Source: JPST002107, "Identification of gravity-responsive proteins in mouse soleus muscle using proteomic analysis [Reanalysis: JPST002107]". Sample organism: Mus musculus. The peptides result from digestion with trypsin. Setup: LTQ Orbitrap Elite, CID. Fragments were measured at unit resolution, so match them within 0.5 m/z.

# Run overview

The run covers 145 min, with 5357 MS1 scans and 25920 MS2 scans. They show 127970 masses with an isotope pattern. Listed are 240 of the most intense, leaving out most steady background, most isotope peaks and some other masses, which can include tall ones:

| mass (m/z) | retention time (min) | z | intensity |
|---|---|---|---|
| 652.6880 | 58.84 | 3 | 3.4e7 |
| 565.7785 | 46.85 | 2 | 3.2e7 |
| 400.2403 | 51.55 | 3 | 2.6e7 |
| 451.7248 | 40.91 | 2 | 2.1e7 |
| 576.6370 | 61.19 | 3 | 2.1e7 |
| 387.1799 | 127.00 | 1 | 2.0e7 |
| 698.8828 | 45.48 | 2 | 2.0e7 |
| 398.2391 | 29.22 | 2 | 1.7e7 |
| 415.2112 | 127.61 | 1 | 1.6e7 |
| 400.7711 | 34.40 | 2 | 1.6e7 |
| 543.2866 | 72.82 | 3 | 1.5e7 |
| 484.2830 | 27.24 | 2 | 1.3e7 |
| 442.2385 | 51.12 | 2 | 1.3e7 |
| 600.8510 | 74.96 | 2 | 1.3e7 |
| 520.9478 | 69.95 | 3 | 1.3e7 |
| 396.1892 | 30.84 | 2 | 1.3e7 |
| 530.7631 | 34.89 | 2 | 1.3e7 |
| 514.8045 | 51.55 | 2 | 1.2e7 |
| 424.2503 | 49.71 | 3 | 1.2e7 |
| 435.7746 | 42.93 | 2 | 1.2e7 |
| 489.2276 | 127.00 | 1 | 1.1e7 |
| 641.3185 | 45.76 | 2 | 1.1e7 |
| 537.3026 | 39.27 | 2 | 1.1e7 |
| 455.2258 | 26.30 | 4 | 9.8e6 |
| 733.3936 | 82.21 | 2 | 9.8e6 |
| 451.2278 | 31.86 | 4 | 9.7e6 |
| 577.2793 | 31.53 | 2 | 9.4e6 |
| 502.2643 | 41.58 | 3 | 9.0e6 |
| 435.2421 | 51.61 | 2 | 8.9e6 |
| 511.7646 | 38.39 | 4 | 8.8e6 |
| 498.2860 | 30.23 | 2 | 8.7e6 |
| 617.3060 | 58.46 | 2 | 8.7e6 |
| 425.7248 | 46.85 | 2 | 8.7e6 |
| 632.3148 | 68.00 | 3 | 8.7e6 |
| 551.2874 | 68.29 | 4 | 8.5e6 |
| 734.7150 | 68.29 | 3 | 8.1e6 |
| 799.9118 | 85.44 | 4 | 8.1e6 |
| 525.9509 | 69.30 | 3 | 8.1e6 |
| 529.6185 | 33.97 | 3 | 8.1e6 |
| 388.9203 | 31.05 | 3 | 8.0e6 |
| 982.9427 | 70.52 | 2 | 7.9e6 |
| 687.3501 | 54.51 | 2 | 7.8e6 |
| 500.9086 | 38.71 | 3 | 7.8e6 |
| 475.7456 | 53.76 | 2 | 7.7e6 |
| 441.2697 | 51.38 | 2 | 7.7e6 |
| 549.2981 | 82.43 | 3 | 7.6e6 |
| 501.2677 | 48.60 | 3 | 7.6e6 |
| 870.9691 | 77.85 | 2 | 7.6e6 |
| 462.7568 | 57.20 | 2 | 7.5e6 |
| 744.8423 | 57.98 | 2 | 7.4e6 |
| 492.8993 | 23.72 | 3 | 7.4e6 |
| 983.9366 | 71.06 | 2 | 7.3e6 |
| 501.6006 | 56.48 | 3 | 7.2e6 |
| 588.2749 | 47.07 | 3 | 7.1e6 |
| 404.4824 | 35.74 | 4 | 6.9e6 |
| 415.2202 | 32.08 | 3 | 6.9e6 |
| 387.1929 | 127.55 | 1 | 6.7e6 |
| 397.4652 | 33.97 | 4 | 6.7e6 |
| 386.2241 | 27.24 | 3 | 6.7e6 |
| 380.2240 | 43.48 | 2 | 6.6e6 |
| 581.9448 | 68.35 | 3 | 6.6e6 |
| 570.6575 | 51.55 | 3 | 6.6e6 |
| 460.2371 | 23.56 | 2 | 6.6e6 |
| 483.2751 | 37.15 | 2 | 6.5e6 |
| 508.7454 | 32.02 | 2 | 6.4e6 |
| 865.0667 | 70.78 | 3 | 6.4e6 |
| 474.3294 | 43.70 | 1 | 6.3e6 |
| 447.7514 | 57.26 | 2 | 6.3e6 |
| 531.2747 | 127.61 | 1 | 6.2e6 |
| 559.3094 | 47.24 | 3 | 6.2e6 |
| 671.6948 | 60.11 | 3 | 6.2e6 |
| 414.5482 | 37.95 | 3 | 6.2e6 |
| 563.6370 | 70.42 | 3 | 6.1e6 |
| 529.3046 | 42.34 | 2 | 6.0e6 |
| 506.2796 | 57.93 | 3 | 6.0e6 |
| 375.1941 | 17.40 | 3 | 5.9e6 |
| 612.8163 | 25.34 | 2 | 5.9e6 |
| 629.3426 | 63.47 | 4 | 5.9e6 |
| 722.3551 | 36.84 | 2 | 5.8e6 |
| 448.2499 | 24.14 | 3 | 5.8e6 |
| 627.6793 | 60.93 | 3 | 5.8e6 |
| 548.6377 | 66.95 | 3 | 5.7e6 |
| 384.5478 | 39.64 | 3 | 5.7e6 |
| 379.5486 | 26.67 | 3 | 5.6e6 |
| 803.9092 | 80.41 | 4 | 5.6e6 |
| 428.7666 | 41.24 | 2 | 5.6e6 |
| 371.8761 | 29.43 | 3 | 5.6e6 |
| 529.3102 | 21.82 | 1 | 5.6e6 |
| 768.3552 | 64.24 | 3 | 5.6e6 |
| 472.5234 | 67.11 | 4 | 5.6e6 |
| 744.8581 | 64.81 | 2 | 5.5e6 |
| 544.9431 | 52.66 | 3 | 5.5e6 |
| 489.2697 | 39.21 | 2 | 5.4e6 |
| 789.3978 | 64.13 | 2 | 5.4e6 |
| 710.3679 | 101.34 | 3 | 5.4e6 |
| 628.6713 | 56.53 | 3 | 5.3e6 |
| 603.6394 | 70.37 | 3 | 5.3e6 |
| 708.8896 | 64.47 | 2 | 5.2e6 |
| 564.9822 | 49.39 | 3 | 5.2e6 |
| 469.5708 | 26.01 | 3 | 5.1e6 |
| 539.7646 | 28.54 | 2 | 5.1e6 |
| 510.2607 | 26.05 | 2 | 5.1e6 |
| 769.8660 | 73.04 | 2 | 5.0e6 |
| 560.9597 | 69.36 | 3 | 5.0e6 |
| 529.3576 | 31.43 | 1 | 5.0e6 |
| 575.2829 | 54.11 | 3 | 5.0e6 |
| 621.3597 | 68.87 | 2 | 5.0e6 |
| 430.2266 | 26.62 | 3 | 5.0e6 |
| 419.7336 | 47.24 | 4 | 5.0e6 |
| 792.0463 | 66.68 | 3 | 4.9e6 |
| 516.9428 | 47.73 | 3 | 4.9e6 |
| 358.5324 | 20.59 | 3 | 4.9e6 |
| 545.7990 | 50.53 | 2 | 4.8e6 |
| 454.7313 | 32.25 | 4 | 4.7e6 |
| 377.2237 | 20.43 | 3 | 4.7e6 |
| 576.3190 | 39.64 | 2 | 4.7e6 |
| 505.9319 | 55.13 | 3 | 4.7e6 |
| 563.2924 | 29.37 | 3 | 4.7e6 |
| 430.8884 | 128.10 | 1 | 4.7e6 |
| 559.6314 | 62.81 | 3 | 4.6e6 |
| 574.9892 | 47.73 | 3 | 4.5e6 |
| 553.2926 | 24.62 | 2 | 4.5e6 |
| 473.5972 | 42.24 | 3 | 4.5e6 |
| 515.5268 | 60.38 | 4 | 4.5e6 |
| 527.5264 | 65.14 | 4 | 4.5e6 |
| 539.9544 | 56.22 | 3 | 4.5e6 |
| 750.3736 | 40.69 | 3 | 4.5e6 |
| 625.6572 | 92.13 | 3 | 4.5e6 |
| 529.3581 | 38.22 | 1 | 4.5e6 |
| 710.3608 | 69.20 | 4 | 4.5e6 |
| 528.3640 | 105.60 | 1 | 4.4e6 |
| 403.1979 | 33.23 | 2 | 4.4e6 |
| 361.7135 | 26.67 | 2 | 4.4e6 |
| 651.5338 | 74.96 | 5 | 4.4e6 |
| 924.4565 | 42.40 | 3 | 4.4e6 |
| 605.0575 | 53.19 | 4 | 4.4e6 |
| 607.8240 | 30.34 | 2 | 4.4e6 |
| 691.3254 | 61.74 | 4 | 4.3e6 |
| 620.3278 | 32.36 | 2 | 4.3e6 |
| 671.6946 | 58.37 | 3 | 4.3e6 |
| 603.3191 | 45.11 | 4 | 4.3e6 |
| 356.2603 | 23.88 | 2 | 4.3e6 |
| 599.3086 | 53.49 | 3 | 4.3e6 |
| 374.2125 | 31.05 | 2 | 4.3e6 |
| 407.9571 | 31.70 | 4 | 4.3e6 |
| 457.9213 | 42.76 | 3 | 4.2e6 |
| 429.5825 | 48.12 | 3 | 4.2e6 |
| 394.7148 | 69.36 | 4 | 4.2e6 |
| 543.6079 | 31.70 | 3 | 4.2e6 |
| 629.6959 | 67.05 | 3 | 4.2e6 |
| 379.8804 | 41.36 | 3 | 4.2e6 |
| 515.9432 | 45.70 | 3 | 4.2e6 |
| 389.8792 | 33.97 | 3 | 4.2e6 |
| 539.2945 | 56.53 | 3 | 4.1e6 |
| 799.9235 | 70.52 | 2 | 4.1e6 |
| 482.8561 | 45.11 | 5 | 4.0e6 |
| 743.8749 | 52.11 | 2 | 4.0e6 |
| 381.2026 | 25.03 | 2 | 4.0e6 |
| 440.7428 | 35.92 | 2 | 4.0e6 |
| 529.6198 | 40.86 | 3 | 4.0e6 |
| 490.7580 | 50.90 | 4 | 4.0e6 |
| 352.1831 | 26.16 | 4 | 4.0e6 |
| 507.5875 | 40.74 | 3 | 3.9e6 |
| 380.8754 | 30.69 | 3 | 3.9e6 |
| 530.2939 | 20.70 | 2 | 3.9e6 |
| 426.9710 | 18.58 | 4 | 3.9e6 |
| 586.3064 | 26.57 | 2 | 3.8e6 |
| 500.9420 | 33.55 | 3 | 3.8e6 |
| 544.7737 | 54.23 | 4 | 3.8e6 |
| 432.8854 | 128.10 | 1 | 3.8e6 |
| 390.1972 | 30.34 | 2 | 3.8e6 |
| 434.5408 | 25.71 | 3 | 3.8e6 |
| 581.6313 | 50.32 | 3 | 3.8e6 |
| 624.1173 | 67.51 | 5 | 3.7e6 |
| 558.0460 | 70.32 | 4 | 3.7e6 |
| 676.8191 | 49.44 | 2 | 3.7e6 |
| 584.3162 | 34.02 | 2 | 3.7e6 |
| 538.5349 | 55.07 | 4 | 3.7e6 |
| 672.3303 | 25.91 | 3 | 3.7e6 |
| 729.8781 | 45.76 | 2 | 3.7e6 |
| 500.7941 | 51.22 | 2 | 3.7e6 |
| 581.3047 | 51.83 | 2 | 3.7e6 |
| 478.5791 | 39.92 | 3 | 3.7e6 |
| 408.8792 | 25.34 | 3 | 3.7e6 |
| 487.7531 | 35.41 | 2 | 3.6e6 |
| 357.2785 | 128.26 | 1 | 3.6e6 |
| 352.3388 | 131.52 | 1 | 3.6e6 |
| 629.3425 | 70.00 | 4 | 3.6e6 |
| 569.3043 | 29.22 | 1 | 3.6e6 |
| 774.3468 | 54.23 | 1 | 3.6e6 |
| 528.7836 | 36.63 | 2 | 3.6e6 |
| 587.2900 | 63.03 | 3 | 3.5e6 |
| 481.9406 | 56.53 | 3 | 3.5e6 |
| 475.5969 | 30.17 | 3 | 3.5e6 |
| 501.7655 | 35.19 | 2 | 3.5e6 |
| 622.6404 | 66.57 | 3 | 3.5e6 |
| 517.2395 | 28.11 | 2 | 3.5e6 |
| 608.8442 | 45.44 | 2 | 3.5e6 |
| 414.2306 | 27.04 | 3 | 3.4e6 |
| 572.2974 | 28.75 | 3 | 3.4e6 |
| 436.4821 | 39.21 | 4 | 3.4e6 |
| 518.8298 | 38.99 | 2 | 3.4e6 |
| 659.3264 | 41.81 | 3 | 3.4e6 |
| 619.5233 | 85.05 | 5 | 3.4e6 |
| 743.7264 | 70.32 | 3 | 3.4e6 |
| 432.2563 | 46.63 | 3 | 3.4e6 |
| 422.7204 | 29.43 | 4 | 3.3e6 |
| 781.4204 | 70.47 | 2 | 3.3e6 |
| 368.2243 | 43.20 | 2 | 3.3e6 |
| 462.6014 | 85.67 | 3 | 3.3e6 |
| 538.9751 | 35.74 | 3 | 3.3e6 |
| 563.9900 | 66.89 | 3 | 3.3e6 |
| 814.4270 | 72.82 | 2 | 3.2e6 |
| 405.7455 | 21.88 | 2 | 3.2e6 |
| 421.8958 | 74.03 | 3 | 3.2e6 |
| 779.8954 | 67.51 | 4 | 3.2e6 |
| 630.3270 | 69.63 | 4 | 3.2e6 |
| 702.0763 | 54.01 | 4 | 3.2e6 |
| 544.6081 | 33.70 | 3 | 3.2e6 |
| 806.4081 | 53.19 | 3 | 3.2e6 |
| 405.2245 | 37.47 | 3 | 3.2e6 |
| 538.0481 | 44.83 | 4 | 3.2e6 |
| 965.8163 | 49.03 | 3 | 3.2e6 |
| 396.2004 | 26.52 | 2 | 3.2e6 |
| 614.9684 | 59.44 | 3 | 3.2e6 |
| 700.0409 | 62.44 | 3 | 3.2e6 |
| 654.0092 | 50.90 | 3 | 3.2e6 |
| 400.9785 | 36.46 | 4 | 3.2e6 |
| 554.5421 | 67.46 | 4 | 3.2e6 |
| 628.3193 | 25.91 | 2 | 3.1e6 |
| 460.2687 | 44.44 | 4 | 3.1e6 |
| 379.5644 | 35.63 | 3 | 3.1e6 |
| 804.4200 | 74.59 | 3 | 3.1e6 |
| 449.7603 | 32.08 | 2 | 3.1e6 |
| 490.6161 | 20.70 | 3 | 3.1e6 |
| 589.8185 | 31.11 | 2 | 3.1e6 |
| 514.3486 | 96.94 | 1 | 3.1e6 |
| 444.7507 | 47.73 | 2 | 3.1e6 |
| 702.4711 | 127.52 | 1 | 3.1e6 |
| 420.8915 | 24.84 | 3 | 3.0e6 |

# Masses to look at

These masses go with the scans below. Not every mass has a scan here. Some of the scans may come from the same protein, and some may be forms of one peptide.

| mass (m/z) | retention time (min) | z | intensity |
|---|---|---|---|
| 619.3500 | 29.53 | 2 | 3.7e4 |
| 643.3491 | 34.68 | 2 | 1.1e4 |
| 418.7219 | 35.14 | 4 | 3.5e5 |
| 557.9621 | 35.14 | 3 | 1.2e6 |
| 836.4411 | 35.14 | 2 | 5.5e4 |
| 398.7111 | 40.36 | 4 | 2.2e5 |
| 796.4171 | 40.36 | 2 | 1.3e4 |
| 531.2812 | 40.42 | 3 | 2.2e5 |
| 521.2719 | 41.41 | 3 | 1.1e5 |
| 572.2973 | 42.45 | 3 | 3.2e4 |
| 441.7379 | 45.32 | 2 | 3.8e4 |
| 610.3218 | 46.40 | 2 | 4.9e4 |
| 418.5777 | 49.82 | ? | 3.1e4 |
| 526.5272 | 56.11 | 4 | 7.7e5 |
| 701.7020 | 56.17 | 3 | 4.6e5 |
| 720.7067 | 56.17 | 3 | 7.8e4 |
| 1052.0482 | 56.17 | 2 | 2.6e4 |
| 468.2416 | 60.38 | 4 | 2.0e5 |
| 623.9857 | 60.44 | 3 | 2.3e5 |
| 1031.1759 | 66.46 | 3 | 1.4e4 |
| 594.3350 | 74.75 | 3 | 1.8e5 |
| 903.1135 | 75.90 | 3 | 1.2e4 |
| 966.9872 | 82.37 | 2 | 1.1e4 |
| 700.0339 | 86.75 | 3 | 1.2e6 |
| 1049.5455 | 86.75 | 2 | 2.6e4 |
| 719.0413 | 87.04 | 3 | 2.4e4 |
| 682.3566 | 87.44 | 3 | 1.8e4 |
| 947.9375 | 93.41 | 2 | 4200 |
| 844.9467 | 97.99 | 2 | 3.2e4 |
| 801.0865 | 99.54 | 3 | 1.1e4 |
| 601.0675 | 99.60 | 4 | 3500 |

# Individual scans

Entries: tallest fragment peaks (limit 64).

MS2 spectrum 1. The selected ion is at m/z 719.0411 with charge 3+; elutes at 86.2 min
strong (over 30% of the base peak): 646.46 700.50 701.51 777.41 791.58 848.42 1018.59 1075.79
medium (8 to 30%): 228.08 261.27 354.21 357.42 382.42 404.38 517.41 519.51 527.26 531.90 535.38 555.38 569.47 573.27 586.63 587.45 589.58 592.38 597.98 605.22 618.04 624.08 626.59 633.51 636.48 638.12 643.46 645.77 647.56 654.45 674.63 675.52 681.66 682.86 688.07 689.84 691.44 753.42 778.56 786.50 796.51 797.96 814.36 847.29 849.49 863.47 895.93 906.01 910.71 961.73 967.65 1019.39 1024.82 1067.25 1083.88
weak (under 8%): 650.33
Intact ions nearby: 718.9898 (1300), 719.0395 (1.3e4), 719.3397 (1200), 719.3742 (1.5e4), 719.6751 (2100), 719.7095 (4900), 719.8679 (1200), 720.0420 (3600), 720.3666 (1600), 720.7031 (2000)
Peak identities: y3 +AE(cam)K = 404.38, y4 +I = 517.41, y5 +E = 646.46, y6 +M = 777.41, y7 +A = 848.42, y8 +L = 961.73, y9 +N = 1075.79, b7 = 796.51, b9 +GN = 967.65, b11++ +IN = 597.98, b12++ +L = 654.45, y5 13C = 647.56, y6 13C = 778.56, y7 13C = 849.49
Peptide: LNKDDPIGNINLAMEIAE(cam)K, probability 0.50; else LNKDDPIGNINLAMEIAEK(cam), probability 0.15
Localization is not certain.
From: Alpha-actinin-2 (Actn2, Q9JI91), if the peptide is right

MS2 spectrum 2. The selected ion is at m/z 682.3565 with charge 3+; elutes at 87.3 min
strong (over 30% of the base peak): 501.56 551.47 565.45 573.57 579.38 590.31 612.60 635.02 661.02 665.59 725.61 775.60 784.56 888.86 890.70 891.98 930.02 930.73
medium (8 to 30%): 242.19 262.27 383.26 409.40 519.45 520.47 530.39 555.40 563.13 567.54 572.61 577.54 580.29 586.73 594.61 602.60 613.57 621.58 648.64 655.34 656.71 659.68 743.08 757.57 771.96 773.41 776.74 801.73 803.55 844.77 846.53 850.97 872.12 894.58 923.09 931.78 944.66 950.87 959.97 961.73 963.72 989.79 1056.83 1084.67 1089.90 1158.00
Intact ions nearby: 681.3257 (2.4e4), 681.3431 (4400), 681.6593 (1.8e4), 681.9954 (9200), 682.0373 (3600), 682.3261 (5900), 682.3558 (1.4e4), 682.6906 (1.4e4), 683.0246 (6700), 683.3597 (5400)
Peak identities: y2 +SR = 262.27, y5 +DST = 565.45, y7 +PL = 775.60, y8 +D = 890.70, y9 +V = 989.79, y11++ +PA = 579.38, y12++ +Y = 661.02, b5 = 555.40, b6 +G = 612.60, b7 +I = 725.61, b8 +Y = 888.86, b10 +PA = 1056.83, y7-H2O = 757.57, b6-H2O = 594.61, b6 13C = 613.57, y7 13C = 776.74
Peptide: (cam)-AIAELGIYPAVDPLDSTSR, probability 0.70
From: ATP synthase F(1) complex catalytic subunit beta, mitochondrial (Atp5f1b, P56480), if the peptide is right

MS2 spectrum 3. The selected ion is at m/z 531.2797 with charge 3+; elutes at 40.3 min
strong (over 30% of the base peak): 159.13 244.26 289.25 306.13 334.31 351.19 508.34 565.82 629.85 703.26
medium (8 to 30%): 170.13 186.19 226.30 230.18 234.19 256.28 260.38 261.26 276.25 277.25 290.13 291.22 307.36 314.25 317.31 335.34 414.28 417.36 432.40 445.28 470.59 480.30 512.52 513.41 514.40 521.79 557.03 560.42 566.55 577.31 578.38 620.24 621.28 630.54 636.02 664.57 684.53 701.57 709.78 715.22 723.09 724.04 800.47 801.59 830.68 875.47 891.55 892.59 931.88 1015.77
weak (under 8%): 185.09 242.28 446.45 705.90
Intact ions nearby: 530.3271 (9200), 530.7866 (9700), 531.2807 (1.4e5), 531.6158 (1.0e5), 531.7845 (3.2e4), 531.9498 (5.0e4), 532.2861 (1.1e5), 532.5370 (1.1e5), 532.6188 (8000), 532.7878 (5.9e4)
Peak identities: y4 = 432.40, y6 +IR = 701.57, y6++ = 351.19, y7 +E = 830.68, y9 +GQ = 1015.77, y9++ = 508.34, y10++ +N(deam) = 565.82, y12++ +FK = 703.26, b2 +WF = 334.31, b4 +KN(deam) = 577.31, b4++ = 289.25, b7 +GQE = 891.55, y2-H2O = 230.18, b3-NH3 = 445.28, b4-NH3 = 560.42, a2 = 306.13, Imm-W = 159.13, b7 13C = 892.59
Peptide: WFKN(deam)GQEIRPSTK, probability 0.98
From: Myosin-binding protein C, slow-type (Mybpc1, A0A571BEN1)

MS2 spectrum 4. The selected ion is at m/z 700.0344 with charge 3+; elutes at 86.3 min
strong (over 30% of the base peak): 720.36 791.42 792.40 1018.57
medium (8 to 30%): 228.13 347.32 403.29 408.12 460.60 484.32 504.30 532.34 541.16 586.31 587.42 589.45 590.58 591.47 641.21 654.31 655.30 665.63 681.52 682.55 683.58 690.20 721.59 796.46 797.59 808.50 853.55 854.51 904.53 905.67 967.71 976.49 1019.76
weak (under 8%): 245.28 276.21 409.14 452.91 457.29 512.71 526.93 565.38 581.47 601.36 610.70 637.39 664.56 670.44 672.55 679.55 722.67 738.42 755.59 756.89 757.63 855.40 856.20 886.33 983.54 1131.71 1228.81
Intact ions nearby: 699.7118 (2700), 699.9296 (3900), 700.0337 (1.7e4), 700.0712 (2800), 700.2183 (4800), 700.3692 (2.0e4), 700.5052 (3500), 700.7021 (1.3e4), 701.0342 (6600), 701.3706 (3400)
Peak identities: y2 +EK = 276.21, y3 +A = 347.32, y5 +EI = 589.45, y6 +M = 720.36, y7 +A = 791.42, y8 +L = 904.53, y8++ = 452.91, y9 +N = 1018.57, y10 +I = 1131.71, y14++ = 756.89, b2 +LN = 228.13, b5 +KDD = 586.31, b7 +PI = 796.46, b8 +G = 853.55, b9++ +N = 484.32, b10++ +I = 541.16, b12++ +NL = 654.31, b13++ +A = 690.20, b14++ +M = 755.59, b18++ = 976.49, b18-H2O++ or b9 = 967.71, b5 13C = 587.42, y5 13C = 590.58, y7 13C = 792.40, b7 13C = 797.59, y8 13C = 905.67, y9 13C = 1019.76
Peptide: LNKDDPIGNINLAMEIAEK, probability 0.99
From: Alpha-actinin-2 (Actn2, Q9JI91)

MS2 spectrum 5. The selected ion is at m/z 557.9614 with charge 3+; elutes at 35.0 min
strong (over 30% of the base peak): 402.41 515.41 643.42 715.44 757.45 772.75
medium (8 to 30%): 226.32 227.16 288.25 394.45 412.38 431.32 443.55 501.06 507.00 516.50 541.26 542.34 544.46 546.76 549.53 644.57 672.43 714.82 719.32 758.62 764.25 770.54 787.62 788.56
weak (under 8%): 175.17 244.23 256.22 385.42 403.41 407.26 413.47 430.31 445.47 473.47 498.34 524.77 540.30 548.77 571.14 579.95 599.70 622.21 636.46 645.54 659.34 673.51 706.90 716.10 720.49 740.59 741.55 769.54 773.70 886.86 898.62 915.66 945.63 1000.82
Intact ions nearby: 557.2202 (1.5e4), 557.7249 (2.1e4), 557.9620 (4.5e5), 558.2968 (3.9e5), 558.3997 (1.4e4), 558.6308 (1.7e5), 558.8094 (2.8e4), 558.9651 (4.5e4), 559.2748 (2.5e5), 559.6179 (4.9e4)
Peak identities: y1 +R = 175.17, y2 +I = 288.25, y3 +N = 402.41, y4 +I = 515.41, y5 +Q = 643.42, y6 +N = 757.45, y7++ +K = 443.55, y8 +D = 1000.82, y8++ = 501.06, y10++ +EI = 622.21, y12++ +GE = 714.82, y13++ +D = 772.75, b2 +KD = 244.23, b4 +GE = 430.31, b6 +EI = 672.43, b7 +D = 787.62, b7++ = 394.45, b8 +K = 915.66, y4-NH3 = 498.34, b2-H2O = 226.32, b4-H2O = 412.38, b5-H2O = 541.26, b5-NH3 = 542.34, y3 13C = 403.41, y4 13C = 516.50, y5 13C = 644.57, b6 13C = 673.51, y6 13C = 758.62, b7 13C = 788.56
Peptide: KDGEEIDKNQINIR, probability 0.99
From: Myosin-binding protein C, slow-type (Mybpc1, A0A571BEN1)

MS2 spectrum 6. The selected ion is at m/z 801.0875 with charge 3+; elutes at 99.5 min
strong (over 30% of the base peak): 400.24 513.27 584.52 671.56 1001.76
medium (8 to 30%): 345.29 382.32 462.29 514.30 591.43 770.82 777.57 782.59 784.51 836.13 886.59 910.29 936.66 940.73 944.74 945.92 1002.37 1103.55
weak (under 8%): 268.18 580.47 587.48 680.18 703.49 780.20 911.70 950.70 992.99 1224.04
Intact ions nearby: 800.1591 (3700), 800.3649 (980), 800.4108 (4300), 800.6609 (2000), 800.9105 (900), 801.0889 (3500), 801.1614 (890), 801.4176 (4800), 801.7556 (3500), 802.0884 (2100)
Peak identities: y3 +PQR = 400.24, y5 +AL = 584.52, y6 +S = 671.56, y7 +V = 770.82, y9 +AV = 940.73, y10 +Y = 1103.55, y18++ = 1002.37, b18++ = 1001.76, y3-H2O or b3-NH3 = 382.32, y4 or b4 = 513.27
Peptide: NRQNC(cam)ALLEQAYAVVSALPQR, probability 0.90
From: Obscurin (Obscn, A2AAJ9)

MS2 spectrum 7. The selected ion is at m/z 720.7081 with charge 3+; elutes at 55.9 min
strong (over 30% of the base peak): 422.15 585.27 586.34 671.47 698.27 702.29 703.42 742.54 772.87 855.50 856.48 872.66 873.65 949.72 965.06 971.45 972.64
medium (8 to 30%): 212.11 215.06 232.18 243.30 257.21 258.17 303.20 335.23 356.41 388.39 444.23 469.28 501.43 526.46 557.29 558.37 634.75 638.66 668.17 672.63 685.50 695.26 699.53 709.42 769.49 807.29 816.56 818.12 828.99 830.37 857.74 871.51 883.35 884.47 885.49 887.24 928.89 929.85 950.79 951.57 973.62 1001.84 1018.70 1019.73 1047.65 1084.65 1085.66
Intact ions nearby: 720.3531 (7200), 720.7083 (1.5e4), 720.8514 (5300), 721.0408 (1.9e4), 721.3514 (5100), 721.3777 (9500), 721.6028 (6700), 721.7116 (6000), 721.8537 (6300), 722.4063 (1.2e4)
Peak identities: y3 +LQK = 388.39, y4 +L = 501.43, y6 +QI = 742.54, y7 +E = 871.51, y9++ +GK(cam) = 557.29, y13++ = 818.12, y16++ +THE = 1001.84, y16+++ = 668.17, b8 = 884.47, b9 +Y = 1047.65, b14++ = 830.37, b15++ +L = 887.24, y2-H2O = 257.21, a3 = 232.18
Peptide: ASTHETWAYGK(cam)EQILLQK, probability 0.65; else ASTHETWAYGKE(cam)QILLQK, probability 0.05
Localization is not certain.
From: Alpha-actinin-2 (Actn2, Q9JI91), if the peptide is right

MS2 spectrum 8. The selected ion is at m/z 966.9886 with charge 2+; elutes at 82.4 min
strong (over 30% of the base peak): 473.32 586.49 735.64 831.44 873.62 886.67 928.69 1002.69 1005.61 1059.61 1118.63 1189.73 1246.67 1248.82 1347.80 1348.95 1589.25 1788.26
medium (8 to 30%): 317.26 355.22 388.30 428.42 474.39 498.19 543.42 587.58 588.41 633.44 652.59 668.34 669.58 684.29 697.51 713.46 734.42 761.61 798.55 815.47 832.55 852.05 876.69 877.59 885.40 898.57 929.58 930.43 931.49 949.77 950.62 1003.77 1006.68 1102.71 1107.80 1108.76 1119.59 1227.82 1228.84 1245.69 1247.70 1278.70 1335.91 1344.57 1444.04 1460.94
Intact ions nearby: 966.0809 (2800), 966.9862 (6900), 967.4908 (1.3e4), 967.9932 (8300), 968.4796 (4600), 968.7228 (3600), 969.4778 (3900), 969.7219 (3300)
Peak identities: y3 +QLK = 388.30, y5 +MN = 633.44, y6 +Q = 761.61, y7 +D = 876.69, y8 +E = 1005.61, y9 +L = 1118.63, y10 +A = 1189.73, y11 +G = 1246.67, y12 +T = 1347.80, y13 +I = 1460.94, b4 = 473.32, b5 +I = 586.49, b8 +TGA = 815.47, b9 +L = 928.69, b6-H2O = 669.58, b8-NH3 = 798.55, a3 = 317.26, b4 13C = 474.39, b5 13C = 587.58, y7 13C = 877.59, b9 13C = 929.58, y8 13C = 1006.68, y9 13C = 1119.59, y11 13C = 1247.70, y12 13C = 1348.95
Peptide: (cam)-SSIQITGALEDQMNQLK, probability 0.65
From: Alpha-actinin-2 (Actn2, Q9JI91), if the peptide is right

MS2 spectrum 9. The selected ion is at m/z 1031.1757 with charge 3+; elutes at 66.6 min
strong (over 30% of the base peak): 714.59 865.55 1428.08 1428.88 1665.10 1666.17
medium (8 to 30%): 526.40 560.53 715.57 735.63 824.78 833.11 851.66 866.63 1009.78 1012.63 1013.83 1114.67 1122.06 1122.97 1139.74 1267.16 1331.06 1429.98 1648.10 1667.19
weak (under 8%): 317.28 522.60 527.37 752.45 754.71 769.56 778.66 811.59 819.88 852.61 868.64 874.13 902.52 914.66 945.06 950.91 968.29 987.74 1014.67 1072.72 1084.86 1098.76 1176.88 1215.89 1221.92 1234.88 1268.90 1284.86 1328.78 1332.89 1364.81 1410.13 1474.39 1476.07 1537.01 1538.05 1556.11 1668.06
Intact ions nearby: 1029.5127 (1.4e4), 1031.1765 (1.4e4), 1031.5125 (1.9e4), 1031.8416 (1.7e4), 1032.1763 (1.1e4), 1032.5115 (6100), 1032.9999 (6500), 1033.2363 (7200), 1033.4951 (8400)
Peak identities: y5 = 560.53, y8 +SGF = 851.66, y11 +PEV = 1176.88, y13 +PG = 1331.06, y14 +P = 1428.08, y14++ = 714.59, y15 +Q = 1556.11, y15++ = 778.66, b4 = 526.40, b7 +PQN = 865.55, b13 = 1537.01, b14 +Q = 1665.10, b14++ = 833.11, y12-H2O = 1215.89, y15-H2O = 1538.05, b4 13C = 527.37, y8 13C = 852.61, b7 13C = 866.63, b14 13C = 1666.17
Peptide: HFIQPQNPC(cam)GSR(cit)LQPPGPEVSGFPSQTK, probability 0.45; else HFIQPQN(deam)PC(cam)GSRLQPPGPEVSGFPSQTK, probability 0.15; else HFIQPQ(deam)NPC(cam)GSRLQPPGPEVSGFPSQTK, probability 0.15; else HFIQ(deam)PQNPC(cam)GSRLQPPGPEVSGFPSQTK, probability 0.05
Localization is not certain.
From: Myotilin (Myot, Q9JIF9), if the peptide is right

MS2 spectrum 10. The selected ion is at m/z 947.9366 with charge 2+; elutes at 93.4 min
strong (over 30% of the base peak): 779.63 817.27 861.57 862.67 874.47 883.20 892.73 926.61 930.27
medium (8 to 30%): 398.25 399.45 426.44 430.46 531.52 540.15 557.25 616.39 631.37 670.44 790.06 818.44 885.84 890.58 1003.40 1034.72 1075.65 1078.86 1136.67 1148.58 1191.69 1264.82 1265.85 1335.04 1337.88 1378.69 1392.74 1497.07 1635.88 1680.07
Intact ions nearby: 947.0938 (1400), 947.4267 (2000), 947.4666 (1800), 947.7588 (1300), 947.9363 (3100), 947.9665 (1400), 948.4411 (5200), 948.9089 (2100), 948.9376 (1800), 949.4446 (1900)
Peak identities: y4 = 430.46, y7 +DFS = 779.63, y8 +L = 892.73, y10 +GE = 1078.86, y10++ = 540.15, y12 +DA = 1264.82, y15++ +GQE = 790.06, y17++ +GE = 883.20, b6 = 631.37, b8 +DA = 817.27, b9 +G = 874.47, b10 +E = 1003.40, b13 +LDF = 1378.69, b16 +SGL = 1635.88, y12 13C = 1265.85
Peptide: (carb)-SGEGQEDAGELDFSGLLK, probability 0.85
From: Myosin-binding protein C, slow-type (Mybpc1, A0A571BEN1)

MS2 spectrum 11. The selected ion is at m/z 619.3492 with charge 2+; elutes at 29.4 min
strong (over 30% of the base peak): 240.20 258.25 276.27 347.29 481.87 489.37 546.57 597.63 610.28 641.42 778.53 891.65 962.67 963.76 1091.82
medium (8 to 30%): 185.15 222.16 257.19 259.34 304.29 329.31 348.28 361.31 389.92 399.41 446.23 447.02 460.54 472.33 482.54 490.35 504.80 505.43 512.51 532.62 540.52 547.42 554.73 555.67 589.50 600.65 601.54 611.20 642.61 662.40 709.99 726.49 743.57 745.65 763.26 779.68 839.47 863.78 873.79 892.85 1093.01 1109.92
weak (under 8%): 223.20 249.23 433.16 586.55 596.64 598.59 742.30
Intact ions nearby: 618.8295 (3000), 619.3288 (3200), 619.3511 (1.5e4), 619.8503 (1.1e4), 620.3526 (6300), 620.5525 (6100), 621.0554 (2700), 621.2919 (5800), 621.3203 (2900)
Peak identities: y2 +EK = 276.27, y3 +A = 347.29, y4 +L = 460.54, y5 +H = 597.63, y6 +E = 726.49, y7 +L = 839.47, b3 +LER = 399.41, b4 +L = 512.51, b5 +E = 641.42, b6 +H = 778.53, b7 +L = 891.65, b8 +A = 962.67, b8++ = 481.87, b9 +E = 1091.82, b9++ = 546.57, y2-H2O = 258.25, y3-H2O = 329.31, precursor-H2O++ = 610.28, y5 13C = 598.59, b5 13C = 642.61, b6 13C = 779.68, b7 13C = 892.85, b8 13C = 963.76, b9 13C = 1093.01
Peptide: LERLEHLAEK, probability 0.99
From: Alpha-actinin-2 (Actn2, Q9JI91)

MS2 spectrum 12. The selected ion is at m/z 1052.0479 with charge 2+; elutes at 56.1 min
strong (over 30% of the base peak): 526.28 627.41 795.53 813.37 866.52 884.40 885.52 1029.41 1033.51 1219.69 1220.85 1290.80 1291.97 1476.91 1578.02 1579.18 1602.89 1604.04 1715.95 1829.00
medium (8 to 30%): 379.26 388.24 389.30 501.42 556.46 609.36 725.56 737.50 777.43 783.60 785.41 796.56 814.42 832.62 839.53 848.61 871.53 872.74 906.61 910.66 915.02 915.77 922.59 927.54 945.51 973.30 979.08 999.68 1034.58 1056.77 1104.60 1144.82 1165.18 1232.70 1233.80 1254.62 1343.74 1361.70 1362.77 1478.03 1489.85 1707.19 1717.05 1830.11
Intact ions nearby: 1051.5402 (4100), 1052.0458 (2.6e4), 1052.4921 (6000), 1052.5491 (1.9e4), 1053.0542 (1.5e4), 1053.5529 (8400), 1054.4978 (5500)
Peak identities: y3 +LQK = 388.24, y4 +L = 501.42, y7 +EQI = 871.53, y8 +K = 999.68, y9 +G = 1056.77, y10 +Y = 1219.69, y11 +A = 1290.80, y12 +W = 1476.91, y13 +T = 1578.02, y14 +E = 1707.19, y15++ +H = 922.59, y16++ +T = 973.30, b5 = 526.28, b6 +T = 627.41, b7 +W = 813.37, b8 +A = 884.40, b10 +YG = 1104.60, b11 +K = 1232.70, b12 +E = 1361.70, b13 +Q = 1489.85, b14 +I = 1602.89, b15 +L = 1715.95, b16 +L = 1829.00, b16++ = 915.02, b17++ +Q = 979.08, y6-NH3 = 725.56, b4-H2O = 379.26, b6-H2O = 609.36, b7-H2O = 795.53, b8-H2O = 866.52, b12-H2O = 1343.74, a7 = 785.41, b7-H2O 13C = 796.56, b7 13C = 814.42, b8 13C = 885.52, y10 13C = 1220.85, b11 13C = 1233.80, y11 13C = 1291.97, b12 13C = 1362.77, y12 13C = 1478.03, y13 13C = 1579.18, b14 13C = 1604.04, b15 13C = 1717.05, b16 13C = 1830.11
Peptide: ASTHETWAYGKEQILLQK, probability 0.99
From: Alpha-actinin-2 (Actn2, Q9JI91)

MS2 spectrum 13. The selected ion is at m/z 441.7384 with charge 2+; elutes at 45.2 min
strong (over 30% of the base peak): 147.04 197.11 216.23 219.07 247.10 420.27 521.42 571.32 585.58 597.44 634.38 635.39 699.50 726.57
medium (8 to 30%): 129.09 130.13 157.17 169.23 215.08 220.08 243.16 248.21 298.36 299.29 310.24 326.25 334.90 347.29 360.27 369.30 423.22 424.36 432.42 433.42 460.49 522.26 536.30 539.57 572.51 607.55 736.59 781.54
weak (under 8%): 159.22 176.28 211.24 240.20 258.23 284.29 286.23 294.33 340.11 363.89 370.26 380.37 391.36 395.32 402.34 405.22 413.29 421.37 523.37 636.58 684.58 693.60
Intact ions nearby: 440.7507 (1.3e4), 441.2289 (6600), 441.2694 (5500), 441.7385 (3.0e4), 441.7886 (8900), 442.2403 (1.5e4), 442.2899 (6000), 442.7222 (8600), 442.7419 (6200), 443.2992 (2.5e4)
Relative to scan 11, this peptide measures about 355.22 Da lighter. The peaks in common include scan 11's y3, y4, y5 and y6. Shifted by that mass: scan 11's b4 to 157.17 (b1 here), b5 to 286.23 (b2 here), b6 to 423.22 (b3 here), b7 to 536.30 (b4 here), b8 to 607.55 (b5 here).
Peak identities: y1 +K = 147.04, y3 +AE = 347.29, y4 +L = 460.49, y5 +H = 597.44, y6 +E = 726.57, y6++ = 363.89, b1 +(carb)-L = 157.17, b2 +E = 286.23, b3 +H = 423.22, b4 +L = 536.30, b5 +A = 607.55, b6 +E = 736.59, b3-H2O = 405.22, a3 = 395.32, a1 or y1-H2O = 129.09, b3 13C = 424.36
Peptide: (carb)-LEHLAEK, probability 0.85
From: Alpha-actinin-2 (Actn2, Q9JI91)

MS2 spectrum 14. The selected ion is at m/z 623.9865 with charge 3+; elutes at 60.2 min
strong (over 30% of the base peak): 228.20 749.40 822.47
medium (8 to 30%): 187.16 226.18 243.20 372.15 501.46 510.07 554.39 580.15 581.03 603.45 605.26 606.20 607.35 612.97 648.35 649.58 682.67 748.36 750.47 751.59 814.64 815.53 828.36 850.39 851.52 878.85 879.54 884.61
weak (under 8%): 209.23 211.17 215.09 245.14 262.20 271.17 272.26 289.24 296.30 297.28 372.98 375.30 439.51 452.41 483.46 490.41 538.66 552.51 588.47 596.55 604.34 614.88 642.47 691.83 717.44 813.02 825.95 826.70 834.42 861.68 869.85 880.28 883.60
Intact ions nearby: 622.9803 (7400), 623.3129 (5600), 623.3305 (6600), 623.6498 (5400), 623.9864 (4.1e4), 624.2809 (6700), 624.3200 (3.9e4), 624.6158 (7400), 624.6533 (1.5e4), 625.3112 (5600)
Peak identities: y3 +PKK = 372.15, y4 +E = 501.46, y5 +F = 648.35, y6 +T = 749.40, y7 +T = 850.39, y9++ +KE = 554.39, y12++ +DLC(cam) = 748.36, y14++ +NF = 878.85, b2 +LN = 228.20, b2-NH3 = 211.17, y3 13C = 372.98, y6 13C = 750.47
Peptide: LNFDLC(cam)KETTFEPKK, probability 0.99
From: Myosin-binding protein C, slow-type (Mybpc1, A0A571BEN1)

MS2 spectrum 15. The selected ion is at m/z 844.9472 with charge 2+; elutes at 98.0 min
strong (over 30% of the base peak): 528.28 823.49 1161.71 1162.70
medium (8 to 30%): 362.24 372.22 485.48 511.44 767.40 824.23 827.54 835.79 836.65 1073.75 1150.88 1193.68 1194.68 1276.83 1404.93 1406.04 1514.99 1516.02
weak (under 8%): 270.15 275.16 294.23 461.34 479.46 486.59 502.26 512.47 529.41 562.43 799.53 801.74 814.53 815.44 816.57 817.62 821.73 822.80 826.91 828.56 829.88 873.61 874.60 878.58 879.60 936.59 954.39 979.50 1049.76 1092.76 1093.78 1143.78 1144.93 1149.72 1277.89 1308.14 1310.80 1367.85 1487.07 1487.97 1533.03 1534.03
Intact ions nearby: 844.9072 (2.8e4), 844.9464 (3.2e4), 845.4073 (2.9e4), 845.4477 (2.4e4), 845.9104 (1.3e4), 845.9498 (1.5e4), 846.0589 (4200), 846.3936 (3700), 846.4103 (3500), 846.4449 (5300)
Peak identities: nothing assigned
Peptide: no confident match

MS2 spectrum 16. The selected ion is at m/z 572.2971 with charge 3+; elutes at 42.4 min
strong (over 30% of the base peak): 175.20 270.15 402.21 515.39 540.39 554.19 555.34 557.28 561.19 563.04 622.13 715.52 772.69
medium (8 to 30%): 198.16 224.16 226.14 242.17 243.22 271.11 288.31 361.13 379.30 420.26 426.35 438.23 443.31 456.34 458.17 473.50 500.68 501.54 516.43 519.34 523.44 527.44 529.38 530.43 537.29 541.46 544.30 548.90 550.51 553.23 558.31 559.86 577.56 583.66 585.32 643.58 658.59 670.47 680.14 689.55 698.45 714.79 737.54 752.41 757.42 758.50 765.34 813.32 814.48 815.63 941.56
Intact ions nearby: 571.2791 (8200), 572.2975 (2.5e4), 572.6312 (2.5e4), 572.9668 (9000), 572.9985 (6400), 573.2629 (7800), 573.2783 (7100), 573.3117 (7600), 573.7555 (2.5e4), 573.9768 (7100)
Against scan 5, this peptide measures about 43.01 Da heavier. Recurring here: that scan's y2, y3, y4, y5, y6, y7++, y10++ and y13++.
Peak identities: y1 +R = 175.20, y2 +I = 288.31, y3 +N = 402.21, y4 +I = 515.39, y5 +Q = 643.58, y6 +N = 757.42, y7++ +K = 443.31, y9++ +ID = 557.28, y10++ +E = 622.13, y13++ +DGE = 772.69, b5-NH3 = 585.32, y2-H2O or b2-NH3 = 270.15, b12++ or y12++ = 714.79, y4 13C = 516.43
Peptide: K(carb)DGEEIDKNQINIR, probability 0.55; else (carb)-KDGEEIDKNQINIR, probability 0.30
Localization is not certain.
From: Myosin-binding protein C, slow-type (Mybpc1, A0A571BEN1)

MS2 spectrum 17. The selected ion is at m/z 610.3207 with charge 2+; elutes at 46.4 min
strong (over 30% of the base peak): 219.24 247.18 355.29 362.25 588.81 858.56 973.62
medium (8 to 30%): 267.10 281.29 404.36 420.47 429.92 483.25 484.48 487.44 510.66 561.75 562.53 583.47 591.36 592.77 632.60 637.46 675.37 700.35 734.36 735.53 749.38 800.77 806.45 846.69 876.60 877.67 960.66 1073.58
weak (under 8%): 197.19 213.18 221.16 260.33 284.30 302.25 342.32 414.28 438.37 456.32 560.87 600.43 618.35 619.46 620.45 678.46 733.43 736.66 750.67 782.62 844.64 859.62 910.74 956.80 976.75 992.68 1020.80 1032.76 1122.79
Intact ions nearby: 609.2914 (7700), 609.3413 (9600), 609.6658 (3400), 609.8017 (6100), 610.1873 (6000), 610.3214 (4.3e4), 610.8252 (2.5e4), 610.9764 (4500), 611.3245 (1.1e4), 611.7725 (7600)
Peak identities: y2 +LK = 260.33, y4 +GS = 404.36, y6 +GK(carb) = 632.60, y8 +PE = 858.56, y8++ = 429.92, y9 +D = 973.62, y9++ = 487.44, y10++ +F = 560.87, b2 +VF = 247.18, b3 +D = 362.25, b9 = 960.66, b10 +L = 1073.58, a2 = 219.24, y8 13C = 859.62
Peptide: VFDPEGK(carb)GSLK, probability 0.80
From: Myosin regulatory light chain 2, ventricular/cardiac muscle isoform (Myl2, P51667), if the peptide is right

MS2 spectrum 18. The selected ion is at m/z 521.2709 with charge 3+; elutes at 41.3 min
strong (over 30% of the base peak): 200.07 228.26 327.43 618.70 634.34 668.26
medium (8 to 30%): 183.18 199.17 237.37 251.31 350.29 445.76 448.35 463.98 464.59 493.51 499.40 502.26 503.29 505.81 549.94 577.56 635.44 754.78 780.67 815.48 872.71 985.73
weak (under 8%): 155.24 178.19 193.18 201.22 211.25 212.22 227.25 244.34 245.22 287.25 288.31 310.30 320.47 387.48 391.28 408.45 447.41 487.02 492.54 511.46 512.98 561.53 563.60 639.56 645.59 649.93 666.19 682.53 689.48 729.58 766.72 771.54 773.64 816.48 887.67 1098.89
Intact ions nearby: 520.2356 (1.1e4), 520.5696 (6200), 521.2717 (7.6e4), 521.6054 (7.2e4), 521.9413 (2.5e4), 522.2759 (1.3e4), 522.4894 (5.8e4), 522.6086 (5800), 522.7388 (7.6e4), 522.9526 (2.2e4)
Peak identities: y3 +EK(cam)D = 448.35, y5 +GE = 634.34, y6 +H = 771.54, y7 +T = 872.71, y9 +II = 1098.89, y9++ = 549.94, y10++ +H = 618.70, y11++ +V = 668.26, y11+++ = 445.76, b2 +NL = 228.26, b3 +V = 327.43, b4 +H = 464.59, b2-NH3 = 211.25, b4-NH3 = 447.41, b7-H2O = 773.64, a2 = 200.07, y8++ or b9++ = 493.51, b5 or y4 = 577.56, b9 or y8 = 985.73, y5 13C = 635.44
Peptide: NLVHIITHGEEK(cam)D, probability 0.30; else NLVHIITHGE(cam)EKD, probability 0.15; else NLVHIITHGEE(cam)KD, probability 0.10; else NLVHIITHGEEKD(cam), probability 0.05
Localization is not certain.
From: Myosin regulatory light chain 2, ventricular/cardiac muscle isoform (Myl2, P51667), if the peptide is right

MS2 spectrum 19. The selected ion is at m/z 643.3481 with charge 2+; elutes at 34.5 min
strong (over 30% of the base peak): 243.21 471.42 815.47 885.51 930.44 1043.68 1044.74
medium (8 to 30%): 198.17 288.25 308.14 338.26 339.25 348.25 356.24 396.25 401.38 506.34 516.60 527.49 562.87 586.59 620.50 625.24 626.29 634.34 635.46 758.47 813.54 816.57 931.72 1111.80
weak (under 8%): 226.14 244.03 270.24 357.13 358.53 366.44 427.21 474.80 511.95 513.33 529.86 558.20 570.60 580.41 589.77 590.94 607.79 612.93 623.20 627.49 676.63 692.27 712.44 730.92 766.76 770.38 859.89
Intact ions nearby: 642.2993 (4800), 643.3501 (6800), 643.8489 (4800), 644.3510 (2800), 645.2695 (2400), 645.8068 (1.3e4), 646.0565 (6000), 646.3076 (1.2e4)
Peak identities: y2 +LR = 288.25, y3 +L = 401.38, y4 +D = 516.60, y8 = 1043.68, b2 +EL = 243.21, b4 +QR = 527.49, b6 +EN = 770.38, b7 +D = 885.51, b9 +LL = 1111.80, y2-H2O = 270.24, y8-H2O++ = 513.33, precursor-H2O++ = 634.34, y8 13C = 1044.74
Peptide: ELQRENDLLR, probability 0.95
From: ERC protein 2 (Erc2, Q6PH08)

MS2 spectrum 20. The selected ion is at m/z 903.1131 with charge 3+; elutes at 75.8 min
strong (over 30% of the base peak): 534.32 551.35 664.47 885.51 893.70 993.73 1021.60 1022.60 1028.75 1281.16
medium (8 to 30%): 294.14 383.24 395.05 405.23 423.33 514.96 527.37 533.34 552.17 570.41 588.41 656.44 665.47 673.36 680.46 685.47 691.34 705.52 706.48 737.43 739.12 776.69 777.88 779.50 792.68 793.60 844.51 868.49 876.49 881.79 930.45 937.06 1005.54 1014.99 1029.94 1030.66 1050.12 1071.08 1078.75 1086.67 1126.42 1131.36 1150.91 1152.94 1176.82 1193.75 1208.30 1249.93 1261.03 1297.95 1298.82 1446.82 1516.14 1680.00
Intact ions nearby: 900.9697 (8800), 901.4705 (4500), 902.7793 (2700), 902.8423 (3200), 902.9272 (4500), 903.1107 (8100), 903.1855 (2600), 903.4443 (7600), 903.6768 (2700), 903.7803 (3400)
Peak identities: y2 +FK = 294.14, y3 +E = 423.33, y4 +Q = 551.35, y5 +I = 664.47, y6 +Q = 792.68, y7 +T = 893.70, y8 +Q = 1021.60, y9 +E = 1150.91, y10 +F = 1297.95, b4 = 527.37, b11 = 1176.82, b14++ +SM(ox)F = 779.50, b22++ = 1281.16, y4 13C = 552.17, y5 13C = 665.47, y8 13C = 1022.60, y10 13C = 1298.82
Peptide: KRIEGGSSN(deam)VFSM(ox)FEQTQIQEFK, probability 0.35; else KR(cit)IEGGSSNVFSM(ox)FEQTQIQEFK, probability 0.25; else KRIEGGSSNVFSM(ox)FEQTQIQEFK with an M+1 precursor, probability 0.20
From: Myosin regulatory light chain 2, ventricular/cardiac muscle isoform (Myl2, P51667), if the peptide is right

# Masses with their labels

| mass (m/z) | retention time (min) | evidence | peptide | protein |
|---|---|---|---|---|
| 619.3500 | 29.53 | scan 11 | LERLEHLAEK | Actn2 |
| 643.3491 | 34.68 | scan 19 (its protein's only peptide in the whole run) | ELQRENDLLR | Erc2 (rests on one peptide) |
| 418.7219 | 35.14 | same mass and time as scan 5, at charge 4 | KDGEEIDKNQINIR | Mybpc1 |
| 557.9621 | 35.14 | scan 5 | KDGEEIDKNQINIR | Mybpc1 |
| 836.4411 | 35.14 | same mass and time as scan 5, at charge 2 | KDGEEIDKNQINIR | Mybpc1 |
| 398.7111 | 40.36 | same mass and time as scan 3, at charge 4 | WFKN(deam)GQEIRPSTK | Mybpc1 |
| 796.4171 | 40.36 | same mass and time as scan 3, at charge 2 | WFKN(deam)GQEIRPSTK | Mybpc1 |
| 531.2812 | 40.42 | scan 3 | WFKN(deam)GQEIRPSTK | Mybpc1 |
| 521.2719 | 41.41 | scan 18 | NLVHIITHGEEK(cam)D (only a guess) | Myl2, if the peptide is right |
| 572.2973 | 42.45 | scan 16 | K(carb)DGEEIDKNQINIR (site uncertain) | Mybpc1 |
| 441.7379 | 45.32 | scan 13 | (carb)-LEHLAEK | Actn2 |
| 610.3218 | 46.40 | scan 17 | VFDPEGK(carb)GSLK (uncertain) | Myl2, if the peptide is right |
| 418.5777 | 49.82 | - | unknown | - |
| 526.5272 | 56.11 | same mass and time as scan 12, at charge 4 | ASTHETWAYGKEQILLQK | Actn2 |
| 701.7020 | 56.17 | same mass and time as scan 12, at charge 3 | ASTHETWAYGKEQILLQK | Actn2 |
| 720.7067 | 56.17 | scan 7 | ASTHETWAYGK(cam)EQILLQK (uncertain) | Actn2, if the peptide is right |
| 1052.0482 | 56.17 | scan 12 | ASTHETWAYGKEQILLQK | Actn2 |
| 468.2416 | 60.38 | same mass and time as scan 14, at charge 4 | LNFDLC(cam)KETTFEPKK | Mybpc1 |
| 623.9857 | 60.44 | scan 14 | LNFDLC(cam)KETTFEPKK | Mybpc1 |
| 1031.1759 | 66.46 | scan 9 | HFIQPQNPC(cam)GSR(cit)LQPPGPEVSGFPSQTK (only a guess) | Myot, if the peptide is right |
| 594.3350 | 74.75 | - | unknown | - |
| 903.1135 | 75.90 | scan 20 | KRIEGGSSN(deam)VFSM(ox)FEQTQIQEFK (only a guess) | Myl2, if the peptide is right |
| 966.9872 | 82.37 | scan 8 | (cam)-SSIQITGALEDQMNQLK (uncertain) | Actn2, if the peptide is right |
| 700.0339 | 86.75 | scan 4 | LNKDDPIGNINLAMEIAEK | Actn2 |
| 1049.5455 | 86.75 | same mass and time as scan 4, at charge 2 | LNKDDPIGNINLAMEIAEK | Actn2 |
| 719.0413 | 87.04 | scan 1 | LNKDDPIGNINLAMEIAE(cam)K (uncertain) | Actn2, if the peptide is right |
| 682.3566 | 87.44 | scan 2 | (cam)-AIAELGIYPAVDPLDSTSR (uncertain) | Atp5f1b, if the peptide is right |
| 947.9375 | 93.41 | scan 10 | (carb)-SGEGQEDAGELDFSGLLK | Mybpc1 |
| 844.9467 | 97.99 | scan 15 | unknown | - |
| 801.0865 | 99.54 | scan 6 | NRQNC(cam)ALLEQAYAVVSALPQR | Obscn |
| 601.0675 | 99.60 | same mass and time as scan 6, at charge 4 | NRQNC(cam)ALLEQAYAVVSALPQR | Obscn |

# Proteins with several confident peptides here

- Scans 3, 5, 10, 14 and 16: 4 peptides of Myosin-binding protein C, slow-type (Mybpc1, A0A571BEN1). These scans cover residues 165-182, 272-284, 656-670 and 844-857 of its 1139 residues.
- Scans 4, 11, 12 and 13: 4 peptides of Alpha-actinin-2 (Actn2, Q9JI91). These scans cover residues 203-221, 396-405 and 410-427 of its 894 residues. Scans 1, 7 and 8 may belong here too.